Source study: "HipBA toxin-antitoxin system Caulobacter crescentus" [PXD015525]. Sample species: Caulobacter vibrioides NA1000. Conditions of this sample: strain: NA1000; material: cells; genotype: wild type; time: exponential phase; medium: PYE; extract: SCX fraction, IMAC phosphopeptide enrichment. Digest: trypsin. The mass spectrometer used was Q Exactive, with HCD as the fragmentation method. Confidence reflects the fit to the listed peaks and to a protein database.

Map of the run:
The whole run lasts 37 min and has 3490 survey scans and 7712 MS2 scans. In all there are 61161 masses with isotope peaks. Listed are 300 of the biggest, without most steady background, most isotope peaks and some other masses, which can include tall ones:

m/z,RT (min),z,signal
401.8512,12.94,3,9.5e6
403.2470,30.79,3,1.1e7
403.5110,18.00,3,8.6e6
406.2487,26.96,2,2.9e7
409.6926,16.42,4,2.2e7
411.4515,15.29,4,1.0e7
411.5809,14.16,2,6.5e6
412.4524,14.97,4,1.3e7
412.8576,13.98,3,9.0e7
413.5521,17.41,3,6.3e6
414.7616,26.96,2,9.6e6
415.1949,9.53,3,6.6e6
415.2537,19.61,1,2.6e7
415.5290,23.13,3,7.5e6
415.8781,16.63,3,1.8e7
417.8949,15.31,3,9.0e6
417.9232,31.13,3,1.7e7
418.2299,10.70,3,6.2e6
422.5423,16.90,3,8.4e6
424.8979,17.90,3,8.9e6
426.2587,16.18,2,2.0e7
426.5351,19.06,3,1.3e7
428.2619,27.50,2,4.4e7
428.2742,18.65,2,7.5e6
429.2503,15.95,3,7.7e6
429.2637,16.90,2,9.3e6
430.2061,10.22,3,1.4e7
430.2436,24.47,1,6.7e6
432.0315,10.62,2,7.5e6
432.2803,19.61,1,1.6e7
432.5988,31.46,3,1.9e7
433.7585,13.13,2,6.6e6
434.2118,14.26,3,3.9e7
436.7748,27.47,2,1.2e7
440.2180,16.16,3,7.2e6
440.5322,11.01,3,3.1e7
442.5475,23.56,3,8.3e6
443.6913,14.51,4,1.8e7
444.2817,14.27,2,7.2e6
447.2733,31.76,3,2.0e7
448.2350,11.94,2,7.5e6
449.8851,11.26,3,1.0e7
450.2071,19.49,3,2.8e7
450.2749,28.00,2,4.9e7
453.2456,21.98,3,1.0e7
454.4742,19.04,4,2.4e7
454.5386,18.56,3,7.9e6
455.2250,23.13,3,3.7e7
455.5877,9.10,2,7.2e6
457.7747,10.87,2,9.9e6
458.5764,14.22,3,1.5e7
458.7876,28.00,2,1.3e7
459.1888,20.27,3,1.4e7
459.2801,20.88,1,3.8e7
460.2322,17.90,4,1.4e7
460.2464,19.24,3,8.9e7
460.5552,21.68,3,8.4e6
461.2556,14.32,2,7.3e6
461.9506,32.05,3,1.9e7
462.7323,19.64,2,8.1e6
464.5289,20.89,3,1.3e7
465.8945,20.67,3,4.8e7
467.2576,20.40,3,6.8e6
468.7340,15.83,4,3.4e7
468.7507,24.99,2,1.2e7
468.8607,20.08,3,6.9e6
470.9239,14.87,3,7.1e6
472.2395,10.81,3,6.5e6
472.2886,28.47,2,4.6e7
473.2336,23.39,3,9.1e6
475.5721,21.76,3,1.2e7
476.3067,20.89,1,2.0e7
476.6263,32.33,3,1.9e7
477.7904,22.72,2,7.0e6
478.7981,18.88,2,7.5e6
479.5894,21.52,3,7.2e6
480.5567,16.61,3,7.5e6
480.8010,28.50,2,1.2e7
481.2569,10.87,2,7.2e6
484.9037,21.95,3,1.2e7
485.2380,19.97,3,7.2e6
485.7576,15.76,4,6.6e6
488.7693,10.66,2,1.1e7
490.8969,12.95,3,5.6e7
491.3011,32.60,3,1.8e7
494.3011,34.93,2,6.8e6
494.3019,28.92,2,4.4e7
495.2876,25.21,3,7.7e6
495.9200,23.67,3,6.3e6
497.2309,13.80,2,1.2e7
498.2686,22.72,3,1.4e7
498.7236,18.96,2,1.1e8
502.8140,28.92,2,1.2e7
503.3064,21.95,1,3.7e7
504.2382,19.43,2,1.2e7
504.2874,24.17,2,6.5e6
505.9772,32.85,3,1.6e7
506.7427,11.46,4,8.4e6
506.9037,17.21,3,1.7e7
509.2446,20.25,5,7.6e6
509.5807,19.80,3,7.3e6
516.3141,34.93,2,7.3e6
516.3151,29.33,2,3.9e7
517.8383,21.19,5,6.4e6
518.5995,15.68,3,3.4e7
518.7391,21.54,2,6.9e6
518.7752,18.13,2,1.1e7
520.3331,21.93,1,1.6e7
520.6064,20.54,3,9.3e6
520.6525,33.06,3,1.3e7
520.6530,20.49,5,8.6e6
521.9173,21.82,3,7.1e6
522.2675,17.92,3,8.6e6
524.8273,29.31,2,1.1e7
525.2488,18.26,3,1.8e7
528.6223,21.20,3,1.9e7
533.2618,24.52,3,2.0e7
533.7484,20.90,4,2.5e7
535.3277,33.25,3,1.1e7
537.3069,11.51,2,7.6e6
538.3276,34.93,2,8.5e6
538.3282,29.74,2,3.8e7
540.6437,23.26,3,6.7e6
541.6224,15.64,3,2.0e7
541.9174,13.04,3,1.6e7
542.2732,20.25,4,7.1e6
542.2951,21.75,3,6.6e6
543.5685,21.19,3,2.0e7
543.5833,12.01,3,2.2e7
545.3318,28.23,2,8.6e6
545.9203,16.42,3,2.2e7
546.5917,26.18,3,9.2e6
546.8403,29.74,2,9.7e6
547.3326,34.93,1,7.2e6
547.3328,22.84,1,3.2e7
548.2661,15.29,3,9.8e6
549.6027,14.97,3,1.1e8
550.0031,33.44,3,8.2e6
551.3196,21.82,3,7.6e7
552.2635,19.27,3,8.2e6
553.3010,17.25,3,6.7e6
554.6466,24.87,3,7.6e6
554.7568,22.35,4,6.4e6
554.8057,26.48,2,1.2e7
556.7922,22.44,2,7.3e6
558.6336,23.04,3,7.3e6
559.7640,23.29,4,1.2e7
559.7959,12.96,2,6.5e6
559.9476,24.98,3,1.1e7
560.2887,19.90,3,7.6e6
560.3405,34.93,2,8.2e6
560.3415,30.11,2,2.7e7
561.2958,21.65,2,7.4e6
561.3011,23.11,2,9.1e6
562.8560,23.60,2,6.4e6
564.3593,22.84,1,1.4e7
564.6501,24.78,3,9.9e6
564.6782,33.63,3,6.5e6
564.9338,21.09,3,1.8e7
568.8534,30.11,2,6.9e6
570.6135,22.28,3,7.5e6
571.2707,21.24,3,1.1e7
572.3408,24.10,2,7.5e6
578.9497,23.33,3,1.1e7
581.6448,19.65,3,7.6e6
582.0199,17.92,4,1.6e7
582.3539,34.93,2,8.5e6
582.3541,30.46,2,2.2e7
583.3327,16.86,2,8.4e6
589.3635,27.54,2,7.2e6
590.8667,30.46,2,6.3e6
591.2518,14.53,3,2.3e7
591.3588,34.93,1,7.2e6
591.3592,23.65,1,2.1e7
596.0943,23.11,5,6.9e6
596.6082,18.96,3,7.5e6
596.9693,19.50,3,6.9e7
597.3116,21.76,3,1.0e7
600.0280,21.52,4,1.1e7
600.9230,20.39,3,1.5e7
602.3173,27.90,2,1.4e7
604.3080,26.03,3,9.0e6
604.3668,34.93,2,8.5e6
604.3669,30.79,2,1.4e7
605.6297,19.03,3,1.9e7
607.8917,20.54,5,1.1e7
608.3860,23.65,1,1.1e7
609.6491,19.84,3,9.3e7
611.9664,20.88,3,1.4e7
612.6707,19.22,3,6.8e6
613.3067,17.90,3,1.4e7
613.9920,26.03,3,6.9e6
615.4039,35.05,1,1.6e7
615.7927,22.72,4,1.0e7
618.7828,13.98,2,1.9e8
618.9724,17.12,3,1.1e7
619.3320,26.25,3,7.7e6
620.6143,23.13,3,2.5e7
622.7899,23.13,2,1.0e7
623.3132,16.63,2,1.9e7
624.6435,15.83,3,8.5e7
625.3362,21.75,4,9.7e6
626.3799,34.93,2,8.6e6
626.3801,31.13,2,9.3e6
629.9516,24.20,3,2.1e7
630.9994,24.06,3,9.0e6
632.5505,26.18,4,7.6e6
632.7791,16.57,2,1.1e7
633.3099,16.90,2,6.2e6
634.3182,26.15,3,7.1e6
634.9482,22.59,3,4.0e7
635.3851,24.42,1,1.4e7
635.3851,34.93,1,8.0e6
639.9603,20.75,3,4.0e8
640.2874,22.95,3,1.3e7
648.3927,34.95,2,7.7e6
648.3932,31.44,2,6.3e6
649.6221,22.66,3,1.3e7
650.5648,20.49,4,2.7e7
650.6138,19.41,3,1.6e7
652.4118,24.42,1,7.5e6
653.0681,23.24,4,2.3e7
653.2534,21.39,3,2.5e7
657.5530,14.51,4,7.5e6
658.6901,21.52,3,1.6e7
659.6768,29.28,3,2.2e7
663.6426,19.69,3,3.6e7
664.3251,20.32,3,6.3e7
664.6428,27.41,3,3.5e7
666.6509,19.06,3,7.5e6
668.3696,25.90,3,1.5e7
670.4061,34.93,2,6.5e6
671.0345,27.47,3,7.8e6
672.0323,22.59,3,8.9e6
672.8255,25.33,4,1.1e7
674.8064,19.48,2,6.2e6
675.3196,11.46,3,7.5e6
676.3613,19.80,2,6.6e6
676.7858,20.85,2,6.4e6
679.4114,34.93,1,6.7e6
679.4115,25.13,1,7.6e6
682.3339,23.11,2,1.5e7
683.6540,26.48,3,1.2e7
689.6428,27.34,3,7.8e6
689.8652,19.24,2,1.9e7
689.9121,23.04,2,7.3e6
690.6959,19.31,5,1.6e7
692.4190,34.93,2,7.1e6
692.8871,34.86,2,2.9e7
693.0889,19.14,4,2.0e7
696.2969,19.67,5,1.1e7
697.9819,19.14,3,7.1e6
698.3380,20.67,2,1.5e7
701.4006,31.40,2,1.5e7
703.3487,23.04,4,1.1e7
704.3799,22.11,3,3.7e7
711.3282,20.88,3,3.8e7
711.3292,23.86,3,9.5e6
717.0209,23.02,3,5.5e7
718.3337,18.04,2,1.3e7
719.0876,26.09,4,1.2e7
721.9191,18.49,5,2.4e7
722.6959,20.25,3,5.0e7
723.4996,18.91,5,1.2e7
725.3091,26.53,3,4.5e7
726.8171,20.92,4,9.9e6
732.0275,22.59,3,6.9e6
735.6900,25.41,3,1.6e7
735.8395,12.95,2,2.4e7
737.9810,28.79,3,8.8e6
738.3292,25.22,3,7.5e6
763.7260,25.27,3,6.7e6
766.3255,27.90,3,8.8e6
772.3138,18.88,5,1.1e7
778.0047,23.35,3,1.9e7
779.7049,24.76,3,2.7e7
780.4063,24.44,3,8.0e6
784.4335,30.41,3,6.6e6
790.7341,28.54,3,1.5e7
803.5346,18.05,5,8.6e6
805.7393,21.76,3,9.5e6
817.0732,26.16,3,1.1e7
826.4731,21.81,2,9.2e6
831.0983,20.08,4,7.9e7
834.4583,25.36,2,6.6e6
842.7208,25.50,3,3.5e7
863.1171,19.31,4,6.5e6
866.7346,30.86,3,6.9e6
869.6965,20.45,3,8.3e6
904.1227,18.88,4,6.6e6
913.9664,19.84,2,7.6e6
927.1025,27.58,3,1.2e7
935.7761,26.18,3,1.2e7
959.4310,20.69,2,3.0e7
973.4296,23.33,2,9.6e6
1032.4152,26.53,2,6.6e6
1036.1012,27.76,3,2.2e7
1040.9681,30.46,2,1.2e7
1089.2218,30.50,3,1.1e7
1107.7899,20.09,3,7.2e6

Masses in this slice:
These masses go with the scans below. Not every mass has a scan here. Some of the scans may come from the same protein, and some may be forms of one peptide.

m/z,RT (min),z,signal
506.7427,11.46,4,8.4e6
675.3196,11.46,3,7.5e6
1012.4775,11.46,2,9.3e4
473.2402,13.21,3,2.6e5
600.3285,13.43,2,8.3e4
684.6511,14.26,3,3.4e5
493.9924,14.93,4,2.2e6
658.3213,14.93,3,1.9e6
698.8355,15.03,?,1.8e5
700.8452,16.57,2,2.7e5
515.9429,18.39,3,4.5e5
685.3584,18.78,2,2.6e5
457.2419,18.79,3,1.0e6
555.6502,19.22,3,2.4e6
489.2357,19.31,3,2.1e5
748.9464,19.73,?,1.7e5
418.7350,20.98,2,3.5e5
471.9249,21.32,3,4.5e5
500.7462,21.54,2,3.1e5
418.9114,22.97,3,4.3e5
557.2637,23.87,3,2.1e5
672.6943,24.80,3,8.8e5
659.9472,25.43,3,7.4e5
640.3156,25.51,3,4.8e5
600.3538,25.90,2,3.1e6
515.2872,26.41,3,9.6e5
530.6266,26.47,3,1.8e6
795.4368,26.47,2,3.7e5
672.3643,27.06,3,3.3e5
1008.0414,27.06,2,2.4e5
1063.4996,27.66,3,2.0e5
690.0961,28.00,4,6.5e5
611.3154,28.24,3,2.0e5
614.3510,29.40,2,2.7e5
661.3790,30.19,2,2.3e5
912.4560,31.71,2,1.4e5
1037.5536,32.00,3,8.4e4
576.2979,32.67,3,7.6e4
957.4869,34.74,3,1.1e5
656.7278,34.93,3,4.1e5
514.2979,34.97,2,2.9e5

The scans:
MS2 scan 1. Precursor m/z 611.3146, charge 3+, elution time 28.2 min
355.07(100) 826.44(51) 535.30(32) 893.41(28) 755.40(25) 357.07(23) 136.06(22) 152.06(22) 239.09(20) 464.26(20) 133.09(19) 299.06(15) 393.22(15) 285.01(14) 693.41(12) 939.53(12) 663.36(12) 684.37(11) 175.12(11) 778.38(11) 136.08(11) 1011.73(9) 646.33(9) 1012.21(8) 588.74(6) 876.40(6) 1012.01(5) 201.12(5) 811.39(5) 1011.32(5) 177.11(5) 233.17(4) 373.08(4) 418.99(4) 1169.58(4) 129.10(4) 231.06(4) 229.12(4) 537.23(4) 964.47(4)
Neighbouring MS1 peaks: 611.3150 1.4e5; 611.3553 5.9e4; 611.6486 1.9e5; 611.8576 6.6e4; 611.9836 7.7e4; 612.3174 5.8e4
Putative peptide: DLDRLAAAIDDQAAFAR
Confidence: high
Peak annotations:
mz,ion
175.12,y1
201.12,a2
229.12,b2
231.06,internal DD
393.22,y3
464.26,y4
535.30,y5
646.33,y6-NH3
663.36,y6
684.37,b6
755.40,b7
778.38,y7
826.44,b8
893.41,y8
939.53,b9
1169.58,b11

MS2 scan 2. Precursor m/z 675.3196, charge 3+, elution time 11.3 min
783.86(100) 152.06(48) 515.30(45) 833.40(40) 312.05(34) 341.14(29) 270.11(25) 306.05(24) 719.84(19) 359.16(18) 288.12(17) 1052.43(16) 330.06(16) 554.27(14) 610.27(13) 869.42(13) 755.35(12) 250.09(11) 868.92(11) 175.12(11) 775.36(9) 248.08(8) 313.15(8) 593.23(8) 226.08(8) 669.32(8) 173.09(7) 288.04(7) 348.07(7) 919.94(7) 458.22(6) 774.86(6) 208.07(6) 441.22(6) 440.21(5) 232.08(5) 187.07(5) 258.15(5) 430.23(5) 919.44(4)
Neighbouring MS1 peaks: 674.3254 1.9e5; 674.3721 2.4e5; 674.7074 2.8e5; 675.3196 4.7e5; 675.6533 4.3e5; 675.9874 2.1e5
Putative peptide: ADTAVGATTEPEHGGDPSRR
Confidence: high
Peak annotations:
mz,ion
173.09,internal TA
175.12,y1
187.07,b2
258.15,y4(2+)
270.11,b3-H2O
288.12,b3
341.14,b4-H2O
359.16,b4
430.23,a5
440.21,b5-H2O
441.22,y8(2+)
458.22,b5
515.30,y4
554.27,y10(2+)
593.23,internal PEHGGD
610.27,y11-NH3(2+)
719.84,y13(2+)
755.35,y14(2+)
774.86,y15-H2O(2+)
775.36,y15-NH3(2+)
783.86,y15(2+)
833.40,y16(2+)
868.92,y17(2+)
869.42,y17(2+) M+1
919.44,y18(2+)
919.94,y18(2+) M+1

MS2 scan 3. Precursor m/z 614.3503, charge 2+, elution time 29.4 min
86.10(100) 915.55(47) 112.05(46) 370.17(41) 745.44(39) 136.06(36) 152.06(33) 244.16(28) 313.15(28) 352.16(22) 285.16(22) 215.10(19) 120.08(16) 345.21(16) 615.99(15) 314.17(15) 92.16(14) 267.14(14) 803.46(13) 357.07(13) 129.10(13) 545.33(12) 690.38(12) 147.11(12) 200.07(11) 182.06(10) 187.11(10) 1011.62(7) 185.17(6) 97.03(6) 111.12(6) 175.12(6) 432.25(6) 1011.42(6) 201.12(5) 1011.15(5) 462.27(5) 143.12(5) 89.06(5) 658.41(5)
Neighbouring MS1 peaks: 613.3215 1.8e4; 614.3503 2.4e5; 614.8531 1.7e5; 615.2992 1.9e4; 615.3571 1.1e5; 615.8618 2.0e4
Putative peptide: [Formyl]-NGLGISILSTPK
Confidence: fairly high
Peak annotations:
mz,ion
86.10,imm(L/I)
129.10,y1-H2O
147.11,y1
182.06,b2-H2O
200.07,b2
201.12,internal IS
244.16,y2
285.16,a3
313.15,b3
345.21,y3
352.16,b4-H2O
370.17,b4
432.25,y4
545.33,y5
658.41,y6
745.44,y7
915.55,y9
1011.62,y10-NH3

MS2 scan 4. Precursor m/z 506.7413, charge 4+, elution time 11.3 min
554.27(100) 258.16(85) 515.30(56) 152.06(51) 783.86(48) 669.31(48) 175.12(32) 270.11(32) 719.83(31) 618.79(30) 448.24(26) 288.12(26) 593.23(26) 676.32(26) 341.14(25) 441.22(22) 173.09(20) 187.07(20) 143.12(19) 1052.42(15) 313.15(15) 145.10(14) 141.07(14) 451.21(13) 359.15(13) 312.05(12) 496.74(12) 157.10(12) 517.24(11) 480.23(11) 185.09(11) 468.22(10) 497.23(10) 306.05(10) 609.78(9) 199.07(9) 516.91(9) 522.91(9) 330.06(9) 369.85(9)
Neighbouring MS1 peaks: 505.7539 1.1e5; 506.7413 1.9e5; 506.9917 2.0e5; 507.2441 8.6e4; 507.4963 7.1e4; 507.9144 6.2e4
The same neutral mass as scan 2, at another charge and at about the same time. Recurring here: scan 2's b4, y1, y4, y4(2+), y8(2+), y10(2+), y13(2+) and y15(2+).
Putative peptide: ADTAVGATTEPEHGGDPSRR
Confidence: high
Peak annotations:
mz,ion
145.10,internal TA-CO
157.10,internal VG
173.09,internal TA
175.12,y1
185.09,internal PS
187.07,b2
258.16,y4(2+)
270.11,b3-H2O
288.12,b3
341.14,b4-H2O
359.15,b4
369.85,y10(3+)
441.22,y8(2+)
480.23,y13(3+)
496.74,y9-H2O(2+)
497.23,b6-H2O
515.30,y4
522.91,y15(3+)
554.27,y10(2+)
593.23,internal PEHGGD
609.78,y11-H2O(2+)
618.79,y11(2+)
719.83,y13(2+)
783.86,y15(2+)

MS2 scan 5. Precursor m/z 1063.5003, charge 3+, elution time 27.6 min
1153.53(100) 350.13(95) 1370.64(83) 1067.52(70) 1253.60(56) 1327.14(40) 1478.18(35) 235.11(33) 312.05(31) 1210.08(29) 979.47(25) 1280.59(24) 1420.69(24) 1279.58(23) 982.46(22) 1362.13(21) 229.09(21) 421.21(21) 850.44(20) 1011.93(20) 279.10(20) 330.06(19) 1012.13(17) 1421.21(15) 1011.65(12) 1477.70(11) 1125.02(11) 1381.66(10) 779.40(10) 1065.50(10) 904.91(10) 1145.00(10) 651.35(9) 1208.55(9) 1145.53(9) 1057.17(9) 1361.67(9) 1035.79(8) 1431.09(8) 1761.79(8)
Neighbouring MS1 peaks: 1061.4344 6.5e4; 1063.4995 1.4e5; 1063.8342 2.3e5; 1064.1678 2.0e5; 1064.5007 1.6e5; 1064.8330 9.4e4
Putative peptide: AYDVSFSLGDGLRPGSTADANDEAQFSELR
Confidence: high
Peak annotations:
mz,ion
235.11,b2
279.10,internal YD
350.13,b3
421.21,internal VSFS
651.35,y5
779.40,y6
850.44,y7
979.47,y8
982.46,y18(2+)
1067.52,y20(2+)
1125.02,y21(2+)
1145.00,y22-NH3(2+)
1153.53,y22(2+)
1208.55,y10
1210.08,y23(2+)
1253.60,y24(2+)
1279.58,y11
1280.59,y11 M+1
1327.14,y25(2+)
1362.13,y26-NH3(2+)
1370.64,y26(2+)
1381.66,b13
1477.70,y28(2+)

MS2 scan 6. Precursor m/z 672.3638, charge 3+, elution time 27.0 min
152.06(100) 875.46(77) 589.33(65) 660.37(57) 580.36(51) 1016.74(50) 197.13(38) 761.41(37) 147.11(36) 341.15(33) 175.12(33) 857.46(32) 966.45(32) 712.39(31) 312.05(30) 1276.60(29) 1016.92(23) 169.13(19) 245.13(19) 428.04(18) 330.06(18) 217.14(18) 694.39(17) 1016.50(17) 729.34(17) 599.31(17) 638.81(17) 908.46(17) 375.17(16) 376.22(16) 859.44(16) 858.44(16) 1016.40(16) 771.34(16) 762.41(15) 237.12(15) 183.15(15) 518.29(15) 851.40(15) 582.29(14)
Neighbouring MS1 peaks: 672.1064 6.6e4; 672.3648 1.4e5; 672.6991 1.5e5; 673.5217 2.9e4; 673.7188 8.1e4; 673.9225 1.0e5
Putative peptide: QTQLQIVDTLNTAAAAAGTK
Confidence: fairly high
Peak annotations:
mz,ion
147.11,y1
341.15,b3-NH3
376.22,y4
518.29,y6
582.29,b5-NH3
589.33,y7
599.31,b5
660.37,y8
694.39,b6-H2O
712.39,b6
761.41,y9
858.44,y10-NH3
859.44,y10-NH3 M+1
875.46,y10

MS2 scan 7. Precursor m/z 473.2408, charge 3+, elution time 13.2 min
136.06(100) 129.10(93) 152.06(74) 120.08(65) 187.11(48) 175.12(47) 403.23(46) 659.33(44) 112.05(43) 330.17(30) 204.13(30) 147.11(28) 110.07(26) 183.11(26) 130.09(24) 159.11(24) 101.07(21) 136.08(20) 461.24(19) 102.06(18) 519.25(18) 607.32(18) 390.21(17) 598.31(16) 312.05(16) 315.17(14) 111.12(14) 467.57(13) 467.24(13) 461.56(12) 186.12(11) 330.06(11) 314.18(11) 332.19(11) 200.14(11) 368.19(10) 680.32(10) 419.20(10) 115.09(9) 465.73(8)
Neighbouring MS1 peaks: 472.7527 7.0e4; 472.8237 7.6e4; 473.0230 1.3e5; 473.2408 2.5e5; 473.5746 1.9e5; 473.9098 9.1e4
Putative peptide: QVKPEDNGFAQGK
Confidence: fairly high
Peak annotations:
mz,ion
101.07,a1
102.06,imm(E)
120.08,imm(F)
129.10,y1-H2O
130.09,y1-NH3
147.11,y1
186.12,y2-H2O
187.11,y2-NH3
200.14,a2
204.13,y2
314.18,y3-H2O
315.17,y3-NH3
332.19,y3
403.23,y4
467.24,p-H2O(3+)
467.57,p-NH3(3+)
607.32,y6
680.32,b6-NH3

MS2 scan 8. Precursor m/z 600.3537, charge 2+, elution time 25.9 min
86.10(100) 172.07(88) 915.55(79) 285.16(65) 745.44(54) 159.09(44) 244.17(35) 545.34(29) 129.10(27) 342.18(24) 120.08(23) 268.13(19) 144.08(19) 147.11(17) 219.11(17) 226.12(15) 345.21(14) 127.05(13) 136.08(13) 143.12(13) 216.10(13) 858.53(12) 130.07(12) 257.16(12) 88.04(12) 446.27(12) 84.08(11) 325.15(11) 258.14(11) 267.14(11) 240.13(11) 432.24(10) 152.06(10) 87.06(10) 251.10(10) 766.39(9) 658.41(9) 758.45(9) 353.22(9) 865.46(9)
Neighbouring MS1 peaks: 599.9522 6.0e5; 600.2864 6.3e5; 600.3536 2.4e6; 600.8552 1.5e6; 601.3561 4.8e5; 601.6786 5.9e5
Compared with scan 3, the neutral mass is about 27.99 Da lighter. Shared peaks include scan 3's y1, y2, y3, y4, y6, y7 and y9. Moved by the same mass: that scan's b2 to 172.07, b3 to 285.16, b4 to 342.18.
Putative peptide: NGLGISILSTPK
Confidence: high
Peak annotations:
mz,ion
84.08,imm(K-NH3)
86.10,imm(L/I)
87.06,a1
129.10,y1-H2O
144.08,a2
147.11,y1
172.07,b2
240.13,internal GIS-H2O
244.17,y2
257.16,a3
258.14,internal GIS
267.14,b3-H2O
268.13,b3-NH3
285.16,b3
325.15,b4-NH3
342.18,b4
345.21,y3
432.24,y4
658.41,y6
745.44,y7
858.53,y8
915.55,y9

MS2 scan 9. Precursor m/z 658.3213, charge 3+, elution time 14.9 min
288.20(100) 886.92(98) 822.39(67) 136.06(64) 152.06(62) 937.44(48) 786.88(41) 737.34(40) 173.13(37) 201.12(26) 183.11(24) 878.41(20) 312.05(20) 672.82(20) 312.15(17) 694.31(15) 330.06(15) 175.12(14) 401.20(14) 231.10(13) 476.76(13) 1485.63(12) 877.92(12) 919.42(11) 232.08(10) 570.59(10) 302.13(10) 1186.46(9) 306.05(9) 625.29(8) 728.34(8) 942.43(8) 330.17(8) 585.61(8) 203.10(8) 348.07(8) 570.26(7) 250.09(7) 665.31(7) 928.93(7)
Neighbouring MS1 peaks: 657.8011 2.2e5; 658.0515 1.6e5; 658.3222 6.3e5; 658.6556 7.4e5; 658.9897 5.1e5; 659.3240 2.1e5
Putative peptide: VTEAVENYDRQHQDLR
Confidence: high
Peak annotations:
mz,ion
173.13,a2
175.12,y1
183.11,b2-H2O
201.12,b2
203.10,internal TE-CO
231.10,internal TE
288.20,y2
302.13,internal TEA
312.15,b3-H2O
330.17,b3
401.20,b4
476.76,y7(2+)
625.29,y15(3+)
672.82,y10(2+)
728.34,y11-H2O(2+)
737.34,y11(2+)
786.88,y12(2+)
822.39,y13(2+)
877.92,y14-H2O(2+)
878.41,y14-NH3(2+)
886.92,y14(2+)
928.93,y15-NH3(2+)
937.44,y15(2+)

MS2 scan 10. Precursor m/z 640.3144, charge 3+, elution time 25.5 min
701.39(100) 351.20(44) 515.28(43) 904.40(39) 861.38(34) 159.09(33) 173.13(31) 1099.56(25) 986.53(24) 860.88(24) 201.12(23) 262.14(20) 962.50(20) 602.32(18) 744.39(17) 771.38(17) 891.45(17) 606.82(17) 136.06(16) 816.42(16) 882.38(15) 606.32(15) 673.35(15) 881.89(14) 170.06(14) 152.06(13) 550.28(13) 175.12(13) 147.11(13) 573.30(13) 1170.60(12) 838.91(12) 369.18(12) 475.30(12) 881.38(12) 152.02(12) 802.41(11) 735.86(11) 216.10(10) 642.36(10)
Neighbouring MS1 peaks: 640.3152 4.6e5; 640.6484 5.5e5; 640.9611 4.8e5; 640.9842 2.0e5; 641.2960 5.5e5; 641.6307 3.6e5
Putative peptide: WEDQFNLGLDPETARK
Confidence: fairly high
Peak annotations:
mz,ion
147.11,y1
159.09,imm(W)
351.20,y6(2+)
475.30,y4
701.39,y6
802.41,y14(2+)
816.42,y7
986.53,y9

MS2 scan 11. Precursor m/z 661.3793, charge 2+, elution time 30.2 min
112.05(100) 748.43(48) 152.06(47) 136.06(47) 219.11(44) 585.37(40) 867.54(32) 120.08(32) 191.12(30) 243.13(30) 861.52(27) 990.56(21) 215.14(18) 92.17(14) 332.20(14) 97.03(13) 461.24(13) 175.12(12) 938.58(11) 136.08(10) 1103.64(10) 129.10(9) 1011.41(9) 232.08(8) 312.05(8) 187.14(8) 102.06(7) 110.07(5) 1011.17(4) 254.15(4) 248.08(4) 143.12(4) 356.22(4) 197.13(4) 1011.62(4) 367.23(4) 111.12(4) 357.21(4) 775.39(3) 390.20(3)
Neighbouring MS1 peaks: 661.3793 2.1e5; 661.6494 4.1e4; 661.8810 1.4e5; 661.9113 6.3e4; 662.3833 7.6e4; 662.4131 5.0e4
Putative peptide: AFLEIYPTLVR
Confidence: high
Peak annotations:
mz,ion
102.06,imm(E)
120.08,imm(F)
136.08,imm(Y)
175.12,y1
187.14,internal TL-CO
191.12,a2
197.13,internal TL-H2O
215.14,internal TL
219.11,b2
243.13,internal LE
332.20,b3
356.22,internal LEI
390.20,internal FLE
461.24,b4
585.37,y5
748.43,y6
861.52,y7
990.56,y8
1103.64,y9

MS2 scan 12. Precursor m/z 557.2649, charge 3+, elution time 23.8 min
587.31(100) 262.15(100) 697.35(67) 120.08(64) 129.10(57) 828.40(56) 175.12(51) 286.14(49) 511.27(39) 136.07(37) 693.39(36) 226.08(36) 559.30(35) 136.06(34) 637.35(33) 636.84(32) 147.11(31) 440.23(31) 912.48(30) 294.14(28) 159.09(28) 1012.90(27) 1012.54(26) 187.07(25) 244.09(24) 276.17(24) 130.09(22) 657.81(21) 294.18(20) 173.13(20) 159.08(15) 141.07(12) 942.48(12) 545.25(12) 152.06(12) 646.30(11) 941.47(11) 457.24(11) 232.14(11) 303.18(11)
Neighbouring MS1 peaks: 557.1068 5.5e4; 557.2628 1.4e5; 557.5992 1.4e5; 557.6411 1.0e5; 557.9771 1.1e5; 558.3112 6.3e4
Putative peptide: ENIDGEALMWAHQR
Confidence: high
Peak annotations:
mz,ion
159.09,imm(W)
175.12,y1
226.08,b2-H2O
244.09,b2
286.14,internal IDG
303.18,y2
440.23,y3
511.27,y4
697.35,y5
828.40,y6
941.47,y7
942.48,y7 M+1

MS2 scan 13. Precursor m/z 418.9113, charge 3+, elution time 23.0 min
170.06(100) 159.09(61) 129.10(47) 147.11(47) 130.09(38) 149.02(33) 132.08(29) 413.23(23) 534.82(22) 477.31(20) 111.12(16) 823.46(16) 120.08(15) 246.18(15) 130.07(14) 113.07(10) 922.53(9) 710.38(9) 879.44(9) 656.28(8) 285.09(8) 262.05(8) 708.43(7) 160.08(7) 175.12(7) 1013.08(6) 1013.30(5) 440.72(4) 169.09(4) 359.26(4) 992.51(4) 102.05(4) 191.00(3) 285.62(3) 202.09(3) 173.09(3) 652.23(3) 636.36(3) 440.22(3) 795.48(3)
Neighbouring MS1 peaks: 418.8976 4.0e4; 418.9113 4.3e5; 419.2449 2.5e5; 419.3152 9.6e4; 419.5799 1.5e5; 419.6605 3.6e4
Putative peptide: WDERPVLLVK
Confidence: high
Peak annotations:
mz,ion
102.05,imm(E)
129.10,y1-H2O
130.09,y1-NH3
147.11,y1
159.09,imm(W)
246.18,y2
285.62,b4-NH3(2+)
359.26,y3
413.23,p-NH3(3+)
440.22,b7-NH3(2+)
477.31,y8(2+)
534.82,y9(2+)
879.44,b7-NH3
992.51,b8-NH3

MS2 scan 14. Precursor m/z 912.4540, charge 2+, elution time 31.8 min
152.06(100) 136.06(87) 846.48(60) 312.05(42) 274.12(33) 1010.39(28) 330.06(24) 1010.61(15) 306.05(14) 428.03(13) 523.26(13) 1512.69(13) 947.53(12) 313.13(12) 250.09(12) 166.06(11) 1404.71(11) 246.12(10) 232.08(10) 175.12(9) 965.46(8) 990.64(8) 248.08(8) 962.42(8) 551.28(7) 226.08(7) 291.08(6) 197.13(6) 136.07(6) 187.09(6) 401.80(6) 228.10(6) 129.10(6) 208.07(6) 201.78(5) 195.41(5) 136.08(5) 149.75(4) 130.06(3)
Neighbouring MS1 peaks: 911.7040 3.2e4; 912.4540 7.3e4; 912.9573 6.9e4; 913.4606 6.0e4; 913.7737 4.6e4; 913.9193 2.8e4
Putative peptide: SWFGGGGDLTPLLGYQR
Confidence: fairly high
Peak annotations:
mz,ion
136.08,imm(Y)
175.12,y1
246.12,a2
274.12,b2
523.26,y4
846.48,y7
947.53,y8

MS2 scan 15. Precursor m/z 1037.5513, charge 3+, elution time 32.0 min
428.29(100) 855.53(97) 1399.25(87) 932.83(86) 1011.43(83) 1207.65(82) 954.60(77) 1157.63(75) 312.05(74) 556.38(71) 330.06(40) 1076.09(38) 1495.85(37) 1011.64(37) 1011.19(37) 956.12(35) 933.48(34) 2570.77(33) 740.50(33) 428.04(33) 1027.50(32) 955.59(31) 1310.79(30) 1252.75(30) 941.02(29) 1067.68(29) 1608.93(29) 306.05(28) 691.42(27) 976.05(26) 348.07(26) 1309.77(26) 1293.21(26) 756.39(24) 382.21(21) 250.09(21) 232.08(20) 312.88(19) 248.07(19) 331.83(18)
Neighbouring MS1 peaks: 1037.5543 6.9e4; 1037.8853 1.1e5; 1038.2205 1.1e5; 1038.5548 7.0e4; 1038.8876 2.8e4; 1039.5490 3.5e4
Putative peptide: SDLPNGLTYAQAGVDIDAGNALVDAIKPLAK
Confidence: fairly high
Peak annotations:
mz,ion
382.21,internal LPNG
428.29,y4
556.38,y5
740.50,y7
855.53,y8
954.60,y9
976.05,y20(2+)
1067.68,y10
1207.65,y24(2+)
1252.75,y12
1309.77,y13
1495.85,y15
1608.93,y16

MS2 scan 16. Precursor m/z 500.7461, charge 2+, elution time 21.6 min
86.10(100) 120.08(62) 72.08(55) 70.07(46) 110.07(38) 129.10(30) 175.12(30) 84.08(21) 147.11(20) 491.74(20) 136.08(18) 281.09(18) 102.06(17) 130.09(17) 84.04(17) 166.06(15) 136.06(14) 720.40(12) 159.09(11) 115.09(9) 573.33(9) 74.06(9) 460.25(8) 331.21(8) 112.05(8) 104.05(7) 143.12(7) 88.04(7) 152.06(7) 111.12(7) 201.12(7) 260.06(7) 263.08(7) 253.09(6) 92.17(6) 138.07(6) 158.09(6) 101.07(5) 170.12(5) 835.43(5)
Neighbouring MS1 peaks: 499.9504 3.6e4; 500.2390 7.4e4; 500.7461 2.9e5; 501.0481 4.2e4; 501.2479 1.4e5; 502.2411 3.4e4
Putative peptide: [Formyl]-HDFIEGVR
Confidence: fairly high
Peak annotations:
mz,ion
72.08,imm(V)
84.04,imm(E-H2O)
86.10,imm(L/I)
88.04,imm(D)
102.06,imm(E)
110.07,imm(H)
120.08,imm(F)
138.07,a1
158.09,y1-NH3
166.06,b1
175.12,y1
253.09,a2
263.08,b2-H2O
281.09,b2
331.21,y3
460.25,y4
491.74,p-H2O(2+)
573.33,y5
720.40,y6
835.43,y7

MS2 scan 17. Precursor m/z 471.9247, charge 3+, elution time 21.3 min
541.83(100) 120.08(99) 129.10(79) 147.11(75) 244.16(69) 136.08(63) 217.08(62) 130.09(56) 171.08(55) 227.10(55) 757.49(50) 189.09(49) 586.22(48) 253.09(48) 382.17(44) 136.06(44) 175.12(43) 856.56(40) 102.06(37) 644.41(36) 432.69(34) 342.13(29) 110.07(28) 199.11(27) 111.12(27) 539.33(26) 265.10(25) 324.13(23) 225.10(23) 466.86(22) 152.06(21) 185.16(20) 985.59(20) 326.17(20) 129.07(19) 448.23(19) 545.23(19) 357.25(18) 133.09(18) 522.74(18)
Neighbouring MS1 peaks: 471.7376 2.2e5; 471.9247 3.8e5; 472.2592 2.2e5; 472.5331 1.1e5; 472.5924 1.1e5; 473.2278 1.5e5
Putative peptide: TDDPEVLIRVEK
Confidence: high
Peak annotations:
mz,ion
102.06,imm(E)
129.10,y1-H2O
130.09,y1-NH3
147.11,y1
189.09,a2
217.08,b2
326.17,internal PEV
342.13,internal DPE
541.83,y9(2+)
644.41,y5
757.49,y6
856.56,y7
985.59,y8

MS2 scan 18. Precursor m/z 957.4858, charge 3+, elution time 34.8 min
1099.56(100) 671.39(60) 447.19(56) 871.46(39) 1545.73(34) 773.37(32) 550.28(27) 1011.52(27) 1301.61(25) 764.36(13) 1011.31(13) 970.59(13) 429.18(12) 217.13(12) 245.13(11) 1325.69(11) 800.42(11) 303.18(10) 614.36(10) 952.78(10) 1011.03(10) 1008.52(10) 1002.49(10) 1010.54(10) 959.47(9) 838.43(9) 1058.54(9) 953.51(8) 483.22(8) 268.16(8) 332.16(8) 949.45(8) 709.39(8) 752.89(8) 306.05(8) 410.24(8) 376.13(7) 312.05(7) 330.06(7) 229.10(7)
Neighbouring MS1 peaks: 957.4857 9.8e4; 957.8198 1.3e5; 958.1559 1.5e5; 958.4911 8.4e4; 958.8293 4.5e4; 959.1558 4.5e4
Putative peptide: GLPAAGADLIELGFPFSDPMAEGPTIQR
Confidence: fairly high
Peak annotations:
mz,ion
217.13,internal FP-CO
229.10,internal PM
245.13,internal FP
268.16,b3
303.18,y2
332.16,internal PFS
410.24,b5
429.18,internal PMAE
447.19,internal PFSD
483.22,internal PAAGAD
550.28,y10(2+)
614.36,y5
671.39,y6
764.36,y14-H2O(2+)
773.37,y14(2+)
800.42,y7
871.46,y8
1002.49,y9
1008.52,b11
1099.56,y10
1301.61,y12
1545.73,y14

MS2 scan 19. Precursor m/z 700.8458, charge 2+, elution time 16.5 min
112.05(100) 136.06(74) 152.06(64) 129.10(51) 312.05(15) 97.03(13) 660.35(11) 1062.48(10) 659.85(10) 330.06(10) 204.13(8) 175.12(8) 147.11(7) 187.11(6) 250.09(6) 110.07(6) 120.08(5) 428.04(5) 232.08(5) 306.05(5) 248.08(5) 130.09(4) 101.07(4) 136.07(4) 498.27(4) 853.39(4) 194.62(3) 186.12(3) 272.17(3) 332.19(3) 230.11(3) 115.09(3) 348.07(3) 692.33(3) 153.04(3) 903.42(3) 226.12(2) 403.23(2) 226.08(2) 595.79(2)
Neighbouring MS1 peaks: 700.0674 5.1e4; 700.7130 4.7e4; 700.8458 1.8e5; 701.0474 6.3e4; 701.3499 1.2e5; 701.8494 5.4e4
Against scan 7, the neutral mass is about 17.02 Da lighter. Shared peaks include that scan's y1, y2, y3 and y4.
Putative peptide: [Gln->pyro-Glu]-QVKPEDNGFAQGK
Confidence: fairly high
Peak annotations:
mz,ion
101.07,imm(Q)
120.08,imm(F)
129.10,y1-H2O
130.09,y1-NH3
147.11,y1
186.12,y2-H2O
187.11,y2-NH3
204.13,y2
332.19,y3
403.23,y4
595.79,y11(2+)
692.33,p-NH3(2+)
1062.48,y10

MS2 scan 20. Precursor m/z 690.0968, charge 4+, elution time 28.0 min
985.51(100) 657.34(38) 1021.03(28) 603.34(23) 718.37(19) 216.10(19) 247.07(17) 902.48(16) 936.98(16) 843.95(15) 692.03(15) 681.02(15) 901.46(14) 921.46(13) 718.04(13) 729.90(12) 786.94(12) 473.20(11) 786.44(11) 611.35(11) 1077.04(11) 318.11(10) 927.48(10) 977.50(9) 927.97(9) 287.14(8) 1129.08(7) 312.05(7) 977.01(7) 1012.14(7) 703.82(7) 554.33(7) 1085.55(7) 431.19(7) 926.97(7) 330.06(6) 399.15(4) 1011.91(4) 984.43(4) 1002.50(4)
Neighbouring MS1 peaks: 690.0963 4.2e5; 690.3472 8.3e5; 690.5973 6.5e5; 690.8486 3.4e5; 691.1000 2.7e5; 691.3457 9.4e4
Putative peptide: ALMDASQAPADDIATRIDALDWNRK
Confidence: fairly high
Peak annotations:
mz,ion
216.10,internal SQ
247.07,internal MD
287.14,internal ASQ
318.11,internal MDA
399.15,internal PADD
431.19,b4
603.34,y4
657.34,y17(3+)
681.02,y18(3+)
718.37,y5
729.90,y12(2+)
786.44,y13(2+)
786.94,y13(2+) M+1
843.95,y14(2+)
901.46,y15(2+)
902.48,y7
927.97,y16-H2O(2+)
936.98,y16(2+)
977.01,y17-NH3(2+)
985.51,y17(2+)
1021.03,y18(2+)

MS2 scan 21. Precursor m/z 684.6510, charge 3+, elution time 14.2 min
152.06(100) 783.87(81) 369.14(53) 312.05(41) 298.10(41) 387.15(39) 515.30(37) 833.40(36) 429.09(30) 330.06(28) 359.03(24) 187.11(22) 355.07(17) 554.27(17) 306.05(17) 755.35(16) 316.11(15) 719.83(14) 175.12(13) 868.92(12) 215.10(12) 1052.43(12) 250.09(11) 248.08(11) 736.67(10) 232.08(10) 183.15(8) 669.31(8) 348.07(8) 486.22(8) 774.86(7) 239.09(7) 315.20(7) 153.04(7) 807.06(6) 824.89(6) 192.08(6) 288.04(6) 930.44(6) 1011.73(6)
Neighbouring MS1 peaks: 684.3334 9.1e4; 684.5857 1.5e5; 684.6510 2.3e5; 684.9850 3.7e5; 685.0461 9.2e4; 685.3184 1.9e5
Putative peptide: [Formyl]-ADTAVGATTEPEHGGDPSRR
Confidence: low
Peak annotations:
mz,ion
175.12,y1
298.10,b3-H2O
316.11,b3
369.14,b4-H2O
387.15,b4
486.22,b5
515.30,y4
554.27,y10(2+)
669.31,y12(2+)
719.83,y13(2+)
755.35,y14(2+)
774.86,y15-H2O(2+)
783.87,y15(2+)
824.89,y16-NH3(2+)
833.40,y16(2+)
868.92,y17(2+)

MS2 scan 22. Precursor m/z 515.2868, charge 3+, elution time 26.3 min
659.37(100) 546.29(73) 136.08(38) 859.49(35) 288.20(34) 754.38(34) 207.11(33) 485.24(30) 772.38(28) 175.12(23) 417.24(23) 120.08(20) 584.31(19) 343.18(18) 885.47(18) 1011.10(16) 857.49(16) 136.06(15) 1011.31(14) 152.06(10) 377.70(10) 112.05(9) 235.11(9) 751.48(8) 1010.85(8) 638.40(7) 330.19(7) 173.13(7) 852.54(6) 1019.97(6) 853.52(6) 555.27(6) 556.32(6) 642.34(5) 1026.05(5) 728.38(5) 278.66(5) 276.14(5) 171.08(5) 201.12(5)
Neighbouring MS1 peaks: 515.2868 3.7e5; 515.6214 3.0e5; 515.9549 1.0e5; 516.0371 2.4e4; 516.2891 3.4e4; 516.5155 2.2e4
Putative peptide: AREQVTSILEELR
Confidence: high
Peak annotations:
mz,ion
173.13,internal VT-CO
175.12,y1
201.12,internal VT
288.20,y2
330.19,y5(2+)
343.18,b6(2+)
377.70,b7-H2O(2+)
417.24,y3
485.24,b4
546.29,y4
556.32,a5
584.31,b5
642.34,y5-NH3
659.37,y5
754.38,b7-H2O
857.49,a8
859.49,y7
885.47,b8

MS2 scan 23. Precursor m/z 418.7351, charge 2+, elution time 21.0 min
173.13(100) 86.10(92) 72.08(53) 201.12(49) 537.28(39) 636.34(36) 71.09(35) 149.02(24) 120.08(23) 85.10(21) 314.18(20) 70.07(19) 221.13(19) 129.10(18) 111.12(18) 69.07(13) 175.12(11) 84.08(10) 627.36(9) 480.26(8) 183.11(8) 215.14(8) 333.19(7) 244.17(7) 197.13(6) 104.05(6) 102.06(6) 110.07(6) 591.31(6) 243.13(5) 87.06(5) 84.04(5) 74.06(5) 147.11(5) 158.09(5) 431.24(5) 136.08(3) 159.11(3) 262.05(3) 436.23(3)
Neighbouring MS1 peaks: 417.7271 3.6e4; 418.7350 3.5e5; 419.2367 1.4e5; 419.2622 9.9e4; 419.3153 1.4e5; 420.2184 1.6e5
Putative peptide: SLVGFGTR
Confidence: high
Peak annotations:
mz,ion
72.08,imm(V)
74.06,imm(T)
86.10,imm(L/I)
120.08,imm(F)
158.09,y1-NH3
173.13,a2
175.12,y1
183.11,b2-H2O
201.12,b2
333.19,y3
480.26,y4
537.28,y5
636.34,y6

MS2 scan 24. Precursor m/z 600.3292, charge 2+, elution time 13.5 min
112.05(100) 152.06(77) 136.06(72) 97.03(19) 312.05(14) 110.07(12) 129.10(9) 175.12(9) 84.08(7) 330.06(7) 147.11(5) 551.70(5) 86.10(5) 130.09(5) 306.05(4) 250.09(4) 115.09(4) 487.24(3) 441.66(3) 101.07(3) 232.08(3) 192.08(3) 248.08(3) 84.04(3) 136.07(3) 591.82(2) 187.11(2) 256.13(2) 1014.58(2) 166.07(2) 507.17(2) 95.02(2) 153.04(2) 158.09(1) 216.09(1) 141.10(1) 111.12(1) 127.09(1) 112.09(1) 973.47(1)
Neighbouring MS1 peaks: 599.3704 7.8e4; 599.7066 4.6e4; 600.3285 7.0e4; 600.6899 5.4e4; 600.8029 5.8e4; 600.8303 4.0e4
Putative peptide: unidentified

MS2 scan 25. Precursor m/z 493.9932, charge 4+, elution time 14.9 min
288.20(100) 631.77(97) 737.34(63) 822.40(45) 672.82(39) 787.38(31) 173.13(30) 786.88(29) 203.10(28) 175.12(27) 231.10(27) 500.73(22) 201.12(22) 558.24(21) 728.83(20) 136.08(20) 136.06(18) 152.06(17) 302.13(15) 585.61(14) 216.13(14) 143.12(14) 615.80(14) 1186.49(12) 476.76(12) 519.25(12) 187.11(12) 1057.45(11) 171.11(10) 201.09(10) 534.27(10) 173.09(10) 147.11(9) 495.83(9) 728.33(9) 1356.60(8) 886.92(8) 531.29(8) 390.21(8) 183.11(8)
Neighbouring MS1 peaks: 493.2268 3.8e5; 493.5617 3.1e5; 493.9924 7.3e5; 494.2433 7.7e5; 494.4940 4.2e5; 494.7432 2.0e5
The same neutral mass as scan 9, at another charge and at about the same time. Shared peaks include scan 9's y1, y2, y7(2+), y10(2+), y11(2+), y12(2+), y13(2+) and y14(2+).
Putative peptide: VTEAVENYDRQHQDLR
Confidence: high
Peak annotations:
mz,ion
136.08,imm(Y)
143.12,internal AV-CO
171.11,internal AV
173.09,internal EA-CO
173.13,a2
175.12,y1
183.11,b2-H2O
201.09,internal EA
201.12,b2
203.10,internal TE-CO
231.10,internal TE
288.20,y2
302.13,internal TEA
476.76,y7(2+)
531.29,y4
534.27,y8(2+)
615.80,y9(2+)
672.82,y10(2+)
728.33,y11-H2O(2+)
728.83,y11-NH3(2+)
737.34,y11(2+)
786.88,y12(2+)
787.38,y12(2+) M+1
822.40,y13(2+)
886.92,y14(2+)

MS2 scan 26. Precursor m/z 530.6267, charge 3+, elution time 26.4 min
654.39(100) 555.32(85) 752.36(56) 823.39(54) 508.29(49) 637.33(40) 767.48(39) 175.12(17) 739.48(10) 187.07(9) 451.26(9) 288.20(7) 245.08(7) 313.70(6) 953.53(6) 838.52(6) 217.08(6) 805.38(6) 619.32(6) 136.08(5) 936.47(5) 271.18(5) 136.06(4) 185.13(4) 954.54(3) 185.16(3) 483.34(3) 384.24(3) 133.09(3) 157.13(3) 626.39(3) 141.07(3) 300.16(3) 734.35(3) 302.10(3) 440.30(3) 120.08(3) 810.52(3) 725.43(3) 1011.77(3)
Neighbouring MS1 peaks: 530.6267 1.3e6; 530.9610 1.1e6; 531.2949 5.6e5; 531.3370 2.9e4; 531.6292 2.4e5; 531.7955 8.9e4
Putative peptide: ARVLDVLADEGYIR
Confidence: high
Peak annotations:
mz,ion
136.08,imm(Y)
157.13,internal LA-CO
175.12,y1
185.13,internal LA
187.07,internal AD
217.08,internal DE-CO
245.08,internal DE
271.18,y2-NH3
288.20,y2
300.16,internal LAD
302.10,internal DEG
384.24,b7(2+)
440.30,b4
451.26,y3
508.29,y4
555.32,b5
619.32,y5-H2O
626.39,a6
637.33,y5
654.39,b6
734.35,y6-H2O
739.48,a7
752.36,y6
767.48,b7
805.38,y7-H2O
810.52,a8
823.39,y7
838.52,b8

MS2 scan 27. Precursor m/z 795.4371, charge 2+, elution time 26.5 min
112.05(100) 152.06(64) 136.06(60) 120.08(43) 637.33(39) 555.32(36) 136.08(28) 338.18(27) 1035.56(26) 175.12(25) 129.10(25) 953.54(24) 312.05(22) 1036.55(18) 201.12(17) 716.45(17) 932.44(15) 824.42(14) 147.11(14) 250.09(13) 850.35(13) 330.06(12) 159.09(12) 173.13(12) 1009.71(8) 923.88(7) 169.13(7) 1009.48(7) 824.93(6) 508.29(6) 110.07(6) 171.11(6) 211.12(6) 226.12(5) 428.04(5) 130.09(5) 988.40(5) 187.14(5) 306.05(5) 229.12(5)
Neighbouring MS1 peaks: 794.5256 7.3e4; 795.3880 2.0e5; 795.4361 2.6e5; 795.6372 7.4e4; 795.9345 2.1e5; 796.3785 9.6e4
The same neutral mass as scan 26, in a different charge state and at about the same time. Shared peaks include scan 26's b5, y1, y4 and y5.
Putative peptide: ARVLDVLADEGYIR
Confidence: fairly high
Peak annotations:
mz,ion
136.08,imm(Y)
175.12,y1
211.12,b2-NH3
508.29,y4
555.32,b5
637.33,y5
953.54,b9
1035.56,y9

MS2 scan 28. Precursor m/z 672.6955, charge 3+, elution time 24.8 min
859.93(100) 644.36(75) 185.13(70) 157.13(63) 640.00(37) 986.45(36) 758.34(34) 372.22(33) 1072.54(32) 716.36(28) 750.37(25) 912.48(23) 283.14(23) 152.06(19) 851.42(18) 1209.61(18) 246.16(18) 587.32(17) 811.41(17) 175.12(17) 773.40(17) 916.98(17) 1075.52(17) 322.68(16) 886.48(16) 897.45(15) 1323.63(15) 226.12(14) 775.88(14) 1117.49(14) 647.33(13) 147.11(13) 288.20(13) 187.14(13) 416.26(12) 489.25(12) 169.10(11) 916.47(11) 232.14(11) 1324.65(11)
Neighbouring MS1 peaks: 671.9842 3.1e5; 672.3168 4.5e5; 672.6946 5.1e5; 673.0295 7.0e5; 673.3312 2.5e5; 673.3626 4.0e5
Putative peptide: AIIPANINHGELEPMAIGR
Confidence: high
Peak annotations:
mz,ion
157.13,a2
169.10,internal PA
175.12,y1
185.13,b2
232.14,y2
283.14,internal PAN
322.68,y6(2+)
416.26,y4
644.36,y6
647.33,internal PANINH
773.40,y7
775.88,y14(2+)
811.41,y15(2+)
851.42,y16-NH3(2+)
859.93,y16(2+)
886.48,y8
912.48,b18-H2O(2+)
916.47,y17(2+)
916.98,y17(2+) M+1
1072.54,y10
1209.61,y11
1323.63,y12
Looks chimeric with: RNTDGVDLDMFYSQPQK (3+), giving y1 147.11, y3 372.22, y5 587.32, y6 750.37, b7 758.34, b9 986.45, b10 1117.49

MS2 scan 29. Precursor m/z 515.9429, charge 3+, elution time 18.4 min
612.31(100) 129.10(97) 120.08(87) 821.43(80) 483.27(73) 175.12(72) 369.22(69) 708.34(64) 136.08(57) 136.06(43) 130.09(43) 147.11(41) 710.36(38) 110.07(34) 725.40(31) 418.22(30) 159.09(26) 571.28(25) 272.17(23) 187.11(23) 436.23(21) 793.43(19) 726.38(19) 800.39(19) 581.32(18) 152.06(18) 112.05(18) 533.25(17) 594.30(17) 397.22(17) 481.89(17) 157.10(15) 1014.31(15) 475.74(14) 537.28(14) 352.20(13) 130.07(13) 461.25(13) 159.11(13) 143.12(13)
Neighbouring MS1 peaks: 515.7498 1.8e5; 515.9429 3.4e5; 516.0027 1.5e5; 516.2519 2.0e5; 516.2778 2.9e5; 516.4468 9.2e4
Putative peptide: GGAHITGGGLIENPPR
Confidence: high
Peak annotations:
mz,ion
110.07,imm(H)
175.12,y1
272.17,y2
352.20,y3-NH3
369.22,y3
418.22,b5-H2O
436.23,b5
483.27,y4
537.28,b6
594.30,b7
612.31,y5
708.34,b9
725.40,y6
793.43,a10
821.43,b10

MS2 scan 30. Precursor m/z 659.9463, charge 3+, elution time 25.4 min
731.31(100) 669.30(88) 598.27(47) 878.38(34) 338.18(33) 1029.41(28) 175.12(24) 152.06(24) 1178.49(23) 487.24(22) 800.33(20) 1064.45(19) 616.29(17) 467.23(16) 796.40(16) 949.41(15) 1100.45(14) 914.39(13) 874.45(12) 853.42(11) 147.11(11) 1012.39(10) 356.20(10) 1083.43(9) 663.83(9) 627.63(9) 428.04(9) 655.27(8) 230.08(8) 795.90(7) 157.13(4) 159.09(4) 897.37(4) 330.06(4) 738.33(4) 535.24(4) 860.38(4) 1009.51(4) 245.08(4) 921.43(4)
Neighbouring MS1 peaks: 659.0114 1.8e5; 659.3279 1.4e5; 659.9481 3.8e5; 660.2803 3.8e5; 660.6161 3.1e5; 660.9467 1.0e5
Putative peptide: RGAAMEDFADNMAMEYR
Confidence: high
Peak annotations:
mz,ion
175.12,y1
230.08,internal DN
245.08,internal ED
338.18,y2
356.20,b4
467.23,y3
487.24,b5
598.27,y4
616.29,b6
655.27,b12(2+)
669.30,y5
731.31,b7
860.38,b8-H2O
878.38,b8
897.37,y7-NH3
914.39,y7
1012.39,y8-NH3
1029.41,y8
1064.45,b10
1100.45,y9
1178.49,b11

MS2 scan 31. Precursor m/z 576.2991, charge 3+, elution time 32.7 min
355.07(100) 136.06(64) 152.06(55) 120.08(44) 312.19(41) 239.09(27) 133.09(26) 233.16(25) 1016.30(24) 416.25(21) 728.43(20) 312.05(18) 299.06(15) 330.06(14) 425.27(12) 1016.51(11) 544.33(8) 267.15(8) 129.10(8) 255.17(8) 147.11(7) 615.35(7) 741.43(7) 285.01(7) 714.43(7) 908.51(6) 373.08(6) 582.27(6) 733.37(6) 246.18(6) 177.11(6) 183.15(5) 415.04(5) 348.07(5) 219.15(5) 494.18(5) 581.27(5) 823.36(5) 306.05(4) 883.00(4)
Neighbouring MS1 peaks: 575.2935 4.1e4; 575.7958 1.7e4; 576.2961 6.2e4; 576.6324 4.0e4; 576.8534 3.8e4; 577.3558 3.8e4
Putative peptide: not identified

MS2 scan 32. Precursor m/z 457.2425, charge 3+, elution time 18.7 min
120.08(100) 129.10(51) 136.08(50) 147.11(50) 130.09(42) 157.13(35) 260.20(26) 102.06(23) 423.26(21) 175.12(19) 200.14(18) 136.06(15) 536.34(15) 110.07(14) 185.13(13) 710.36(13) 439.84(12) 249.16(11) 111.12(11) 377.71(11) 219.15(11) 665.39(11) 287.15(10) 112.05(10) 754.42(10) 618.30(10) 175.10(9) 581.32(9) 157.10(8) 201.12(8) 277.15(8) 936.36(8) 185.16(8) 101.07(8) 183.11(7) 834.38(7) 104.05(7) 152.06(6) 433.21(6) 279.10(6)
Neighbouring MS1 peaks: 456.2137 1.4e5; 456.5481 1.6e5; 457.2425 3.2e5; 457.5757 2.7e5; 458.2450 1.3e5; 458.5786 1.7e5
Putative peptide: FREQGSEIYLK
Confidence: high
Peak annotations:
mz,ion
101.07,imm(Q)
102.06,imm(E)
120.08,imm(F)
129.10,y1-H2O
130.09,y1-NH3
136.08,imm(Y)
147.11,y1
249.16,internal IY-CO
260.20,y2
277.15,internal IY
287.15,b2-NH3
423.26,y3
536.34,y4
618.30,b5
665.39,y5
834.38,b7

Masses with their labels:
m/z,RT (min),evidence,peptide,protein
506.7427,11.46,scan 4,ADTAVGATTEPEHGGDPSRR,Ubiquinol-cytochrome c reductase iron-sulfur subunit (A0A0H3C5K1)
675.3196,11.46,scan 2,ADTAVGATTEPEHGGDPSRR,Ubiquinol-cytochrome c reductase iron-sulfur subunit (A0A0H3C5K1)
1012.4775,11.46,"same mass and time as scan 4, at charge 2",ADTAVGATTEPEHGGDPSRR,Ubiquinol-cytochrome c reductase iron-sulfur subunit (A0A0H3C5K1)
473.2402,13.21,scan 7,QVKPEDNGFAQGK,thiC
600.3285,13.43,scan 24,unknown,-
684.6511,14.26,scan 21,[Formyl]-ADTAVGATTEPEHGGDPSRR (only a guess),"Ubiquinol-cytochrome c reductase iron-sulfur subunit (A0A0H3C5K1), if the peptide is right"
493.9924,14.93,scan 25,VTEAVENYDRQHQDLR,M28 Zn-Peptidase (A0A0H3C4Z2)
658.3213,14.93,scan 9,VTEAVENYDRQHQDLR,M28 Zn-Peptidase (A0A0H3C4Z2)
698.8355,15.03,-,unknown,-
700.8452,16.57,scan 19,[Gln->pyro-Glu]-QVKPEDNGFAQGK,thiC
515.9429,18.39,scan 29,GGAHITGGGLIENPPR,purM
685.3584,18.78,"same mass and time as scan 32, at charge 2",FREQGSEIYLK,thiC
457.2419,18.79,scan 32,FREQGSEIYLK,thiC
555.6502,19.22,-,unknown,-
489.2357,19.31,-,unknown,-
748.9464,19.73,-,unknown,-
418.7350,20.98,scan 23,SLVGFGTR,M28 Zn-Peptidase (A0A0H3C4Z2)
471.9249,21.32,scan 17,TDDPEVLIRVEK,3-hydroxyisobutyryl-CoA hydrolase (A0A0H3C7V7)
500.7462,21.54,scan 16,[Formyl]-HDFIEGVR,3-hydroxyisobutyryl-CoA hydrolase (A0A0H3C7V7)
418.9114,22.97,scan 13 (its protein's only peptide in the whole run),WDERPVLLVK,3-methylmercaptopropionyl-CoA ligase (A0A0H3C895) (rests on one peptide)
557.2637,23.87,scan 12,ENIDGEALMWAHQR,Cobaltochelatase subunit CobT (A0A0H3C7M1)
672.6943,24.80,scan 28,AIIPANINHGELEPMAIGR,thiC
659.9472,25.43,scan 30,RGAAMEDFADNMAMEYR,3-hydroxyisobutyryl-CoA hydrolase (A0A0H3C7V7)
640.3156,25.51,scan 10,WEDQFNLGLDPETARK,thiC
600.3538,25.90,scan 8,NGLGISILSTPK,rpsH
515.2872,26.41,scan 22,AREQVTSILEELR,Lipopolysaccharide export system ATP-binding protein LptB (A0A0H3CCX7)
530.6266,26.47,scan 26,ARVLDVLADEGYIR,rpsH
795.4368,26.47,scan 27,ARVLDVLADEGYIR,rpsH
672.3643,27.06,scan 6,QTQLQIVDTLNTAAAAAGTK,Uncharacterized protein (A0A0H3C6R0)
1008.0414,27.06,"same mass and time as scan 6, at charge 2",QTQLQIVDTLNTAAAAAGTK,Uncharacterized protein (A0A0H3C6R0)
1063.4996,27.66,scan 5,AYDVSFSLGDGLRPGSTADANDEAQFSELR,thiC
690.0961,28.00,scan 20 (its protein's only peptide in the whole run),ALMDASQAPADDIATRIDALDWNRK,flaF (rests on one peptide)
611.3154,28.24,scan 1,DLDRLAAAIDDQAAFAR,Cobaltochelatase subunit CobT (A0A0H3C7M1)
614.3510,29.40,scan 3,[Formyl]-NGLGISILSTPK,rpsH
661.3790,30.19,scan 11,AFLEIYPTLVR,hemF
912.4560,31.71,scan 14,SWFGGGGDLTPLLGYQR,hemF
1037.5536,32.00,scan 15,SDLPNGLTYAQAGVDIDAGNALVDAIKPLAK,purM
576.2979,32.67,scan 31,unknown,-
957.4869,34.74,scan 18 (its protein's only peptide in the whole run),GLPAAGADLIELGFPFSDPMAEGPTIQR,trpA (rests on one peptide)
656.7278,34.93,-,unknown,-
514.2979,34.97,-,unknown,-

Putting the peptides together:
- Scans 1 and 12: 2 peptides of Cobaltochelatase subunit CobT (CCNA_00708, A0A0H3C7M1). These scans cover residues 183-199 and 507-520 of its 642 residues.
- Scans 3, 8, 26 and 27: 2 peptides of Small ribosomal subunit protein uS8 (rpsH, B8H4E8). These scans cover residues 34-47 and 99-110 of its 132 residues.
- Scans 5, 7, 10, 19, 28 and 32: 5 peptides of Phosphomethylpyrimidine synthase (thiC, B8GX84). These scans cover residues 97-109, 192-210, 365-394, 529-544 and 600-610 of its 612 residues.
- Scans 9, 23 and 25: 2 peptides of M28 Zn-Peptidase (CCNA_00933, A0A0H3C4Z2). These scans cover residues 56-63 and 315-330 of its 468 residues.
- Scans 11 and 14: 2 peptides of Oxygen-dependent coproporphyrinogen-III oxidase (hemF, B8GZX1). These scans cover residues 133-149 and 223-233 of its 290 residues.
- Scans 15 and 29: 2 peptides of Phosphoribosylformylglycinamidine cyclo-ligase (purM, A0A0H3C924). These scans cover residues 2-32 and 249-264 of its 341 residues.
- Scans 16, 17 and 30: 3 peptides of 3-hydroxyisobutyryl-CoA hydrolase (CCNA_01414, A0A0H3C7V7). These scans cover residues 2-13, 276-292 and 301-308 of its 350 residues.